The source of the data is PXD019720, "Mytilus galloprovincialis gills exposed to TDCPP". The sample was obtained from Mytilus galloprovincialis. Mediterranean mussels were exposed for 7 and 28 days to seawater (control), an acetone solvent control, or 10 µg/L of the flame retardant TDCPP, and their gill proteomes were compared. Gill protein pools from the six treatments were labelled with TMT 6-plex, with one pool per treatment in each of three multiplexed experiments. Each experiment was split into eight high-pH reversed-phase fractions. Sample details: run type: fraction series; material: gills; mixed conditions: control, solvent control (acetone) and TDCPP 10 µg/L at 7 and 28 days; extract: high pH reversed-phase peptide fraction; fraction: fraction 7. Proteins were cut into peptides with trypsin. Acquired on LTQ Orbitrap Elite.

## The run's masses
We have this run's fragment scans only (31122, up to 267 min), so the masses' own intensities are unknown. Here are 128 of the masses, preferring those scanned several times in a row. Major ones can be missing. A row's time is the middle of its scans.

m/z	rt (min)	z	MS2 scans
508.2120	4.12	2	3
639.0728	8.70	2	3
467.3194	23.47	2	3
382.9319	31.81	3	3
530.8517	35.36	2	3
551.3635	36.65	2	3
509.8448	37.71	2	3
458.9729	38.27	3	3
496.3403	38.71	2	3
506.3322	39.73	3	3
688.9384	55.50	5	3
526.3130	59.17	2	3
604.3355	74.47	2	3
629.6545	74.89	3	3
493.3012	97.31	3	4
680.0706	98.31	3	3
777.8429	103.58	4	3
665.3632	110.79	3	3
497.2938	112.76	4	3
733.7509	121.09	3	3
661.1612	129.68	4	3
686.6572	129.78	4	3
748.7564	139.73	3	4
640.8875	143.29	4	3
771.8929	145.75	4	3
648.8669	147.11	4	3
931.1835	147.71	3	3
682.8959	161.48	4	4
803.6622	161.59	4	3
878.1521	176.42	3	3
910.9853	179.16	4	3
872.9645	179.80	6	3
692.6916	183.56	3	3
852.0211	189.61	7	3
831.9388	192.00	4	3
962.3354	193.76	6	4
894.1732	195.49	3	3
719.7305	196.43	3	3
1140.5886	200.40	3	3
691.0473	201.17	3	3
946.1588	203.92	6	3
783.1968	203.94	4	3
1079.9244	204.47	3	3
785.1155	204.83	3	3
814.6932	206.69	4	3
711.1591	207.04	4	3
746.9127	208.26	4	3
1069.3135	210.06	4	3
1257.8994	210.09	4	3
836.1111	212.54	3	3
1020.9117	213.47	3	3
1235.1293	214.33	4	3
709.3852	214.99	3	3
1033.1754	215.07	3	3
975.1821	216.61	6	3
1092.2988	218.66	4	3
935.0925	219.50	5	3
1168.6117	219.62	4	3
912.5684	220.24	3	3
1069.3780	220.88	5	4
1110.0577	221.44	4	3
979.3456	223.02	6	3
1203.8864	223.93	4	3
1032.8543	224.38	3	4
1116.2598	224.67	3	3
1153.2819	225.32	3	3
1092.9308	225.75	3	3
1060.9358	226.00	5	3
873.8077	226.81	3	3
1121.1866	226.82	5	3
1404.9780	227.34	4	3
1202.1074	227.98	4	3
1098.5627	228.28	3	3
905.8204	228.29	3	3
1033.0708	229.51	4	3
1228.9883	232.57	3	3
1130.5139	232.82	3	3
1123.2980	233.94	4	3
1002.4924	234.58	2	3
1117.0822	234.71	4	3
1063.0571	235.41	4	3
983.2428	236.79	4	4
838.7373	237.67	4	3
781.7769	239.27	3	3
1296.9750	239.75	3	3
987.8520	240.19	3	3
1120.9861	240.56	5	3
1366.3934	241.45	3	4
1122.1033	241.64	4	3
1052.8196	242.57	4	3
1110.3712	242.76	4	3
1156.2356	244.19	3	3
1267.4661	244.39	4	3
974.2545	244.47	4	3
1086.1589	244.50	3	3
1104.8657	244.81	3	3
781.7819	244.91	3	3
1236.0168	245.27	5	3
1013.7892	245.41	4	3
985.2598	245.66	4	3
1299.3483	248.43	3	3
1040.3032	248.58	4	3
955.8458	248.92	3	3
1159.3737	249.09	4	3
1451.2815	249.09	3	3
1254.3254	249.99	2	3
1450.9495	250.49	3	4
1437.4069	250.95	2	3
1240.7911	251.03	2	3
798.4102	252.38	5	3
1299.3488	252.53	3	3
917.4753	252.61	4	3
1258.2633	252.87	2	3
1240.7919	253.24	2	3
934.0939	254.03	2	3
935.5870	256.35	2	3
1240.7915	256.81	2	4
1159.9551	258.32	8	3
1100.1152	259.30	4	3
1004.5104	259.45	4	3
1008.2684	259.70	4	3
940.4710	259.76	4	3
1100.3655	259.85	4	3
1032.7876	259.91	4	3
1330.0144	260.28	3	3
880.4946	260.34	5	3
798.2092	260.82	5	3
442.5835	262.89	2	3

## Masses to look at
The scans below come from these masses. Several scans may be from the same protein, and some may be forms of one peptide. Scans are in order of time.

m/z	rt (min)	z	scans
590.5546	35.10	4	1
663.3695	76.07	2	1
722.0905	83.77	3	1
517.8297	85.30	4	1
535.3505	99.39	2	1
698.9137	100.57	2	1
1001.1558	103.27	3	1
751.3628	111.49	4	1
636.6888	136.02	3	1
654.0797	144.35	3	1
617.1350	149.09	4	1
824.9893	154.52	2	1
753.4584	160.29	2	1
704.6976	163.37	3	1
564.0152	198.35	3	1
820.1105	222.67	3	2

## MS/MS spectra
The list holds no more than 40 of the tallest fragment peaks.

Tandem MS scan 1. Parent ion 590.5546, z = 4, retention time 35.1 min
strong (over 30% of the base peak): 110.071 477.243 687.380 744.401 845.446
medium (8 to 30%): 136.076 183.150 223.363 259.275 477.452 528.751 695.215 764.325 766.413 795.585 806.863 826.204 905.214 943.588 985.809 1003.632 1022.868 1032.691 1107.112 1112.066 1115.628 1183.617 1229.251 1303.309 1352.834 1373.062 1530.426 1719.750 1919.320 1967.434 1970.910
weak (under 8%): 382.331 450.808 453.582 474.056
Candidates:
1. (+229.16)-TRREEEPSYHTGPIGASSR, 60%
2. none of these, 40%
Protein: Epidermal growth factor receptor kinase substrate 8 (MGAL_10B049922, A0A8B6GM34), if the peptide is right
Assigned peaks:
477.243,y_5
687.380,y_7
744.401,y_8
845.446,y_9
110.071,immonium H
136.076,immonium Y

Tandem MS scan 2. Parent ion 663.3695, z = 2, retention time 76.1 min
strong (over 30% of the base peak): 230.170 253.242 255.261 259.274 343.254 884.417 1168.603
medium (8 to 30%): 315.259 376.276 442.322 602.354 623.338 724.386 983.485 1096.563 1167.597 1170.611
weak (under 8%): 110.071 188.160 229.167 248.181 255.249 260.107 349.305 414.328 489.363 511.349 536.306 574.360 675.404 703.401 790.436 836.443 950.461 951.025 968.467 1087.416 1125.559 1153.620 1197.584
Candidates:
1. (+229.16)-LVC(+57.02)TSC(+57.02)K(+229.16), 99%
Protein: Brain tumor protein (MGAL_10B029745, A0A8B6DBJ6)
Assigned peaks:
376.276,y_1
536.306,y_2
623.338,y_3
724.386,y_4
884.417,y_5
983.485,y_6
343.254,b_1
442.322,b_2
602.354,b_3
703.401,b_4
790.436,b_5
950.461,b_6
315.259,a_1
414.328,a_2
574.360,a_3
675.404,a_4
230.170,tag ion

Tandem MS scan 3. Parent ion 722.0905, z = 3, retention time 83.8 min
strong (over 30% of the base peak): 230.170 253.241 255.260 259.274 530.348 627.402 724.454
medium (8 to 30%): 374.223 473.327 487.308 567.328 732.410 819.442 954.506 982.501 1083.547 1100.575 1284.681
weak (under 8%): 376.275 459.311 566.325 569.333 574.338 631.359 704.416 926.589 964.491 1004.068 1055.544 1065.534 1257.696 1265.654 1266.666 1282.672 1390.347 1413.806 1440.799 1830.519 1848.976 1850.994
Candidates:
1. (+229.16)-GSISGTSYTK(+229.16)PPGPK(+229.16), 99%
Protein: Uncharacterized protein (MGAL_10B058228, A0A8B6DN46)
Assigned peaks:
376.275,y_1
473.327,y_2
530.348,y_3
627.402,y_4
724.454,y_5
374.223,b_2
487.308,b_3
574.338,b_4
631.359,b_5
732.410,b_6
819.442,b_7
982.501,b_8
1083.547,b_9
1440.799,b_10
964.491,b_8-H2O
1065.534,b_9-H2O
459.311,a_3
704.416,a_6
954.506,a_8
230.170,tag ion

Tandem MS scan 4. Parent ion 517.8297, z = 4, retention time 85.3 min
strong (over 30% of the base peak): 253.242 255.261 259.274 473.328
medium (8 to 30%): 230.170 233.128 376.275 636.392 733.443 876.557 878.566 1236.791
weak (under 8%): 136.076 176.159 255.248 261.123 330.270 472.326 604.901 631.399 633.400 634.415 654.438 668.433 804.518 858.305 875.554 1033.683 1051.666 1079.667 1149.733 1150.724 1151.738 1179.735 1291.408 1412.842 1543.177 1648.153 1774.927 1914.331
Candidates:
1. (+229.16)-K(+229.16)K(+229.16)YEVPYPK(+229.16), 99%
Protein: Glutathione S-transferase 3, mitochondrial (MGAL_10B059647, A0A8B6H2G0)
Assigned peaks:
376.275,y_1
473.328,y_2
636.392,y_3
733.443,y_4
1236.791,b_4
668.433,b_5 2+
233.128,PY-CO internal
261.123,PY internal
136.076,immonium Y
230.170,tag ion

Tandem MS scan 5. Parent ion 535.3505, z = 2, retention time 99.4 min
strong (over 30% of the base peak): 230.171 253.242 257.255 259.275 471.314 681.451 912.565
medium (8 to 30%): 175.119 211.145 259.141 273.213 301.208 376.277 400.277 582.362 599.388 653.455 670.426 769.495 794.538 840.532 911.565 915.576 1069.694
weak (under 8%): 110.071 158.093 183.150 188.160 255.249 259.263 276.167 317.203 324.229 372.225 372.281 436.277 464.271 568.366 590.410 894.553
Candidates:
1. (+229.16)-AVAPLLTR, 99%
Protein: Epidermal growth factor receptor kinase substrate 8 (MGAL_10B049922, A0A8B6GM34)
Assigned peaks:
175.119,y_1
276.167,y_2
599.388,y_5
670.426,y_6
769.495,y_7
301.208,b_1
400.277,b_2
471.314,b_3
568.366,b_4
681.451,b_5
794.538,b_6
158.093,y_1-NH3
259.141,y_2-NH3
372.225,y_3-NH3
582.362,y_5-NH3
273.213,a_1
372.281,a_2
653.455,a_5
1069.694,precursor
324.229,PLL internal
230.171,tag ion

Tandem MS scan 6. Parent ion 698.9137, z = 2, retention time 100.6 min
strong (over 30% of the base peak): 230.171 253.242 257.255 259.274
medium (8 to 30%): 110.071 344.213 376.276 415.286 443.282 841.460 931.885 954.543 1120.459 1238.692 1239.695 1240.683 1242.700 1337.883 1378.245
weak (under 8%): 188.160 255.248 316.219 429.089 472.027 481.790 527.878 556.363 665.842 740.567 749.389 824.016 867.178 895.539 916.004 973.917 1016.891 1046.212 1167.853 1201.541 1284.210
Candidates:
1. (+229.16)-NVISSGSFK(+229.16), 95%
Protein: COP9 signalosome complex subunit 1 (MGAL_10B073599, A0A8B6DNR4)
Assigned peaks:
376.276,y_1
841.460,y_6
954.543,y_7
344.213,b_1
443.282,b_2
556.363,b_3
316.219,a_1
415.286,a_2
230.171,tag ion

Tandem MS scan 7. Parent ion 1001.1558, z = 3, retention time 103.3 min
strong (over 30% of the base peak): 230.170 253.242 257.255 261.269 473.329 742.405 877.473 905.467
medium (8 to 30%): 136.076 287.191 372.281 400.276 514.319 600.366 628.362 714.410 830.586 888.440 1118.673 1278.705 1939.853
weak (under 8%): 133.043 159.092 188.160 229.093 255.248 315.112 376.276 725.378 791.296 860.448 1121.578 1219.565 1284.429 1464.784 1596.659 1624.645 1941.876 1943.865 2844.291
Candidates:
1. (+229.16)-GINNNYPGC(+57.02)GTC(+57.02)WC(+57.02)C(+57.02)QK(+229.16)PK(+229.16), 99%
Protein: Uncharacterized protein (MGAL_10B052221, A0A8B6EBH7)
Assigned peaks:
376.276,y_1
473.329,y_2
830.586,y_3
1118.673,y_5
1278.705,y_6
1464.784,y_7
287.191,b_1
400.276,b_2
514.319,b_3
628.362,b_4
742.405,b_5
905.467,b_6
1219.565,b_9
725.378,b_5-NH3
888.440,b_6-NH3
372.281,a_2
600.366,a_4
714.410,a_5
877.473,a_6
229.093,NN internal
315.112,PGC(+57.02) internal
133.043,immonium C(cam)
136.076,immonium Y
159.092,immonium W
230.170,tag ion

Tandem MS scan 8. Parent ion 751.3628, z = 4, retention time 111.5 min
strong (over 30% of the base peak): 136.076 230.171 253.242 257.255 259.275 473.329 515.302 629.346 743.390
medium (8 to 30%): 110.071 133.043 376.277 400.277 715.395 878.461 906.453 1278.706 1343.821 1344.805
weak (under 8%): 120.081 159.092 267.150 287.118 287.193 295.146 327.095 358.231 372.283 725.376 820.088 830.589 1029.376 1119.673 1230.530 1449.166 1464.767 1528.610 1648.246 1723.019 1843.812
Against scan 7, the neutral mass is about 0.98 Da heavier. Shared peaks include scan 7's b_1, b_2, y_1, y_2, y_3 and y_6. Moved by the same mass: scan 7's b_3 to 515.302, b_4 to 629.346, b_5 to 743.390, b_6 to 906.453.
Candidates:
1. (+229.16)-GIN(+0.98)NNYPGC(+57.02)GTC(+57.02)WC(+57.02)C(+57.02)QK(+229.16)PK(+229.16), 95%
Protein: Uncharacterized protein (MGAL_10B052221, A0A8B6EBH7)
Assigned peaks:
376.277,y_1
473.329,y_2
830.589,y_3
1278.706,y_6
287.193,b_1
400.277,b_2
515.302,b_3
629.346,b_4
743.390,b_5
906.453,b_6
725.376,b_5-H2O
372.283,a_2
715.395,a_5
878.461,a_6
133.043,immonium C(cam)
136.076,immonium Y
159.092,immonium W
230.171,tag ion

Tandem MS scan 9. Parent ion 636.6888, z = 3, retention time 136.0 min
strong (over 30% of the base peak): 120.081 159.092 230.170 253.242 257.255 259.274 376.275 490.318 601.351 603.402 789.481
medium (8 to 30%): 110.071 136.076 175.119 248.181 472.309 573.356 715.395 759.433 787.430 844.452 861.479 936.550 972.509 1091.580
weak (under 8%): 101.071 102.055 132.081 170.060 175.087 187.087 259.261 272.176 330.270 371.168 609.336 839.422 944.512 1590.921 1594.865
Candidates:
1. K(+229.16)NEWGQFWINK(+229.16), 98%
Protein: Maleylacetoacetate isomerase (MGAL_10B032754, A0A8B6HT34)
Assigned peaks:
376.275,y_1
490.318,y_2
603.402,y_3
789.481,y_4
936.550,y_5
472.309,b_2
601.351,b_3
787.430,b_4
844.452,b_5
972.509,b_6
330.270,a_1
573.356,a_3
759.433,a_4
944.512,a_6
101.071,immonium Q
102.055,immonium E
120.081,immonium F
159.092,immonium W
230.170,tag ion

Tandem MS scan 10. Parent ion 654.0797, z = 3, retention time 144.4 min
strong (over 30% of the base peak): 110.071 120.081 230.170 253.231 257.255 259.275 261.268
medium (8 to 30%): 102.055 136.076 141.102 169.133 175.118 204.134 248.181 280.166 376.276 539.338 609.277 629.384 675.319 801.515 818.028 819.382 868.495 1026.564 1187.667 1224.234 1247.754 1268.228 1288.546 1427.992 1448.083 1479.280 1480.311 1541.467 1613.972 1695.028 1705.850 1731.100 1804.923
Candidates: not identified

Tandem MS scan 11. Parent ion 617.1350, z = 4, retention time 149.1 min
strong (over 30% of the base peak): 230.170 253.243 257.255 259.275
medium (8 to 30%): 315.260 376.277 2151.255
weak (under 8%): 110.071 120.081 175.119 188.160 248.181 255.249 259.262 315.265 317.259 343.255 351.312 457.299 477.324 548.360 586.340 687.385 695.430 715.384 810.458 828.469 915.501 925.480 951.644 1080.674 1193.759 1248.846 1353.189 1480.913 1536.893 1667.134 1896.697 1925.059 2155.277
Candidates:
1. (+229.16)-INEELSK(+229.16)LEAFK(+229.16)K(+229.16), 99%
Protein: Maleylacetoacetate isomerase (MGAL_10B032754, A0A8B6HT34)
Assigned peaks:
376.277,y_1
951.644,y_4
1080.674,y_5
1193.759,y_6
343.255,b_1
457.299,b_2
586.340,b_3
715.384,b_4
828.469,b_5
915.501,b_6
810.458,b_5-H2O
315.260,a_1
687.385,a_4
120.081,immonium F
230.170,tag ion

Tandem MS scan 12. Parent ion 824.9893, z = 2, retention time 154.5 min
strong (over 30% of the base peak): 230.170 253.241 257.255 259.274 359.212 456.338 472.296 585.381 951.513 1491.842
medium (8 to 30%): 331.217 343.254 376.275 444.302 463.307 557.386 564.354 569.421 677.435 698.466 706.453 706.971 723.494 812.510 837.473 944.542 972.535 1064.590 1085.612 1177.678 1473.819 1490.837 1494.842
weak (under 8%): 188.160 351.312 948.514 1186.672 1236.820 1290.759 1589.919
Candidates:
1. (+229.16)-ELLLNC(+57.02)LTSK(+229.16), 99%
Protein: Epidermal growth factor receptor kinase substrate 8 (MGAL_10B049922, A0A8B6GM34)
Assigned peaks:
376.275,y_1
463.307,y_2
564.354,y_3
677.435,y_4
837.473,y_5
951.513,y_6
1064.590,y_7
1177.678,y_8
1290.759,y_9
359.212,b_1
472.296,b_2
585.381,b_3
698.466,b_4
812.510,b_5
972.535,b_6
1085.612,b_7
1186.672,b_8
331.217,a_1
444.302,a_2
557.386,a_3
944.542,a_6
230.170,tag ion

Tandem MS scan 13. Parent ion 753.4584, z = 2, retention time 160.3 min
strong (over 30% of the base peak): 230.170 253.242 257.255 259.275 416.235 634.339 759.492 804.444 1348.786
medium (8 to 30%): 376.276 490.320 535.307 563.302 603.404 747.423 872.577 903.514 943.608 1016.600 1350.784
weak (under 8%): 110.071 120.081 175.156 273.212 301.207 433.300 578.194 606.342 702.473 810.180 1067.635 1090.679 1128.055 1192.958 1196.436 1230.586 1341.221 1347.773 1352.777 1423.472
Candidates:
1. (+229.16)-ADFAIGVLGGK(+229.16), 99%
Protein: Kelch domain-containing protein 8A (MGAL_10B066481, A0A8B6BGJ4)
Assigned peaks:
376.276,y_1
433.300,y_2
490.320,y_3
603.404,y_4
702.473,y_5
759.492,y_6
872.577,y_7
943.608,y_8
1090.679,y_9
301.207,b_1
416.235,b_2
563.302,b_3
634.339,b_4
747.423,b_5
804.444,b_6
903.514,b_7
1016.600,b_8
273.212,a_1
535.307,a_3
606.342,a_4
120.081,immonium F
230.170,tag ion

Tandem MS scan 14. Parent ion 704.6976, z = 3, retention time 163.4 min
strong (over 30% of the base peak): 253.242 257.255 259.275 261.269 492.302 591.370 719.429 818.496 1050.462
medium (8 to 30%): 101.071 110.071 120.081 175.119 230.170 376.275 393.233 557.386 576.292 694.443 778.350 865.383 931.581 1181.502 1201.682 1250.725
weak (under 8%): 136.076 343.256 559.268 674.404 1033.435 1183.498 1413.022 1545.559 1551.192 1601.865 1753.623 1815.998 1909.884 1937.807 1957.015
Candidates:
1. (+229.16)-YVVQVLMGQSSDQC(+57.02)LR, 99%
Protein: Uncharacterized protein (MGAL_10B058228, A0A8B6DN46)
Assigned peaks:
175.119,y_1
576.292,y_4
778.350,y_6
865.383,y_7
1050.462,y_9
1181.502,y_10
393.233,b_1
492.302,b_2
591.370,b_3
719.429,b_4
818.496,b_5
931.581,b_6
559.268,y_4-NH3
1033.435,y_9-NH3
101.071,immonium Q
136.076,immonium Y
230.170,tag ion

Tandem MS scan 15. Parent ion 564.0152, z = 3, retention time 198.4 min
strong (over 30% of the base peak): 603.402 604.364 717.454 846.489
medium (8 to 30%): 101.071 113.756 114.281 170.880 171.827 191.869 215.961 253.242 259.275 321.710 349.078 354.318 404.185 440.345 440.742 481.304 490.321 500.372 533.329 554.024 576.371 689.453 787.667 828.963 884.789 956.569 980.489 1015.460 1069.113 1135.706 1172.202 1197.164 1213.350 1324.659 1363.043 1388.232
Candidates:
1. (+229.16)-GFVALEQLLNK(+229.16), 99%
Protein: Maleylacetoacetate isomerase (MGAL_10B032754, A0A8B6HT34)
Assigned peaks:
490.321,y_2
603.402,y_3
533.329,b_3
604.364,b_4
717.454,b_5
846.489,b_6
956.569,y_6-NH3
576.371,a_4
689.453,a_5
101.071,immonium Q

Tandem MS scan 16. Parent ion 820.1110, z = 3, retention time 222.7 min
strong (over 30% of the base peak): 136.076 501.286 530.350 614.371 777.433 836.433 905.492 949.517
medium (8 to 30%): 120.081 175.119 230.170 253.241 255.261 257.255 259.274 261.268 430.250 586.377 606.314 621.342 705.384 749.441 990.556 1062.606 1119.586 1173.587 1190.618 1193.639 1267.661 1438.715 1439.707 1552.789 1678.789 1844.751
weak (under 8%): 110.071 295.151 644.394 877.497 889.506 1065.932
Candidates:
1. (+229.16)-EVYTNLIMFTMLENPGK(+229.16), 90%
Protein: Epidermal growth factor receptor kinase substrate 8 (MGAL_10B049922, A0A8B6GM34)
Assigned peaks:
530.350,y_3
644.394,y_4
621.342,b_3
836.433,b_5
949.517,b_6
1062.606,b_7
1193.639,b_8
120.081,immonium F
136.076,immonium Y
230.170,tag ion
Apparently also in the isolation window: (+229.16)-AEALYQLGDFETALVFFHR/3 at m/z 819.43, with y_1 175.119, b_2 430.250, b_3 501.286, y_4 606.314, b_4 614.371, y_5 705.384, b_5 777.433, y_7 889.506, b_6 905.492, y_8 990.556, y_9 1119.586, b_9 1190.618, y_12 1438.715

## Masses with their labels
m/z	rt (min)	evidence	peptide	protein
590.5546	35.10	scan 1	(+229.16)-TRREEEPSYHTGPIGASSR (uncertain)	Epidermal growth factor receptor kinase substrate 8 (A0A8B6GM34), if the peptide is right
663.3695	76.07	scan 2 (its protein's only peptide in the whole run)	(+229.16)-LVC(+57.02)TSC(+57.02)K(+229.16)	Brain tumor protein (A0A8B6DBJ6) (rests on one peptide)
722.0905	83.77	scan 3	(+229.16)-GSISGTSYTK(+229.16)PPGPK(+229.16)	Uncharacterized protein (A0A8B6DN46)
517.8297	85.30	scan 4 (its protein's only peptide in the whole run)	(+229.16)-K(+229.16)K(+229.16)YEVPYPK(+229.16)	Glutathione S-transferase 3, mitochondrial (A0A8B6H2G0) (rests on one peptide)
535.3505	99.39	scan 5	(+229.16)-AVAPLLTR	Epidermal growth factor receptor kinase substrate 8 (A0A8B6GM34)
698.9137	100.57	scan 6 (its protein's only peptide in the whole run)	(+229.16)-NVISSGSFK(+229.16)	COP9 signalosome complex subunit 1 (A0A8B6DNR4) (rests on one peptide)
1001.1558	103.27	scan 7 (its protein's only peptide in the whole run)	(+229.16)-GINNNYPGC(+57.02)GTC(+57.02)WC(+57.02)C(+57.02)QK(+229.16)PK(+229.16)	Uncharacterized protein (A0A8B6EBH7) (rests on one peptide)
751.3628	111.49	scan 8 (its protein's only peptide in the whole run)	(+229.16)-GIN(+0.98)NNYPGC(+57.02)GTC(+57.02)WC(+57.02)C(+57.02)QK(+229.16)PK(+229.16)	Uncharacterized protein (A0A8B6EBH7) (rests on one peptide)
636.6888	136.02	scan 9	K(+229.16)NEWGQFWINK(+229.16)	Maleylacetoacetate isomerase (A0A8B6HT34)
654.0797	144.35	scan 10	unlabelled	-
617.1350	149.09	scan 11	(+229.16)-INEELSK(+229.16)LEAFK(+229.16)K(+229.16)	Maleylacetoacetate isomerase (A0A8B6HT34)
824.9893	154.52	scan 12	(+229.16)-ELLLNC(+57.02)LTSK(+229.16)	Epidermal growth factor receptor kinase substrate 8 (A0A8B6GM34)
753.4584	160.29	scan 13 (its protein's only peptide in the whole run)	(+229.16)-ADFAIGVLGGK(+229.16)	Kelch domain-containing protein 8A (A0A8B6BGJ4) (rests on one peptide)
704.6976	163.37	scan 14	(+229.16)-YVVQVLMGQSSDQC(+57.02)LR	Uncharacterized protein (A0A8B6DN46)
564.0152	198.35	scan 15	(+229.16)-GFVALEQLLNK(+229.16)	Maleylacetoacetate isomerase (A0A8B6HT34)
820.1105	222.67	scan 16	(+229.16)-EVYTNLIMFTMLENPGK(+229.16)	Epidermal growth factor receptor kinase substrate 8 (A0A8B6GM34)

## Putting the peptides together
- Scans 3 and 14: 2 peptides of Uncharacterized protein (MGAL_10B058228, A0A8B6DN46). These scans cover residues 45-59 and 129-144 of its 180 residues.
- Scans 5, 12 and 16: 3 peptides of Epidermal growth factor receptor kinase substrate 8 (MGAL_10B049922, A0A8B6GM34). These scans cover residues 135-151, 356-363 and 367-376 of its 940 residues. Scan 1 may belong here too.
- Scans 9, 11 and 15: 3 peptides of Maleylacetoacetate isomerase (MGAL_10B032754, A0A8B6HT34). These scans cover residues 144-165 and 206-218 of its 234 residues.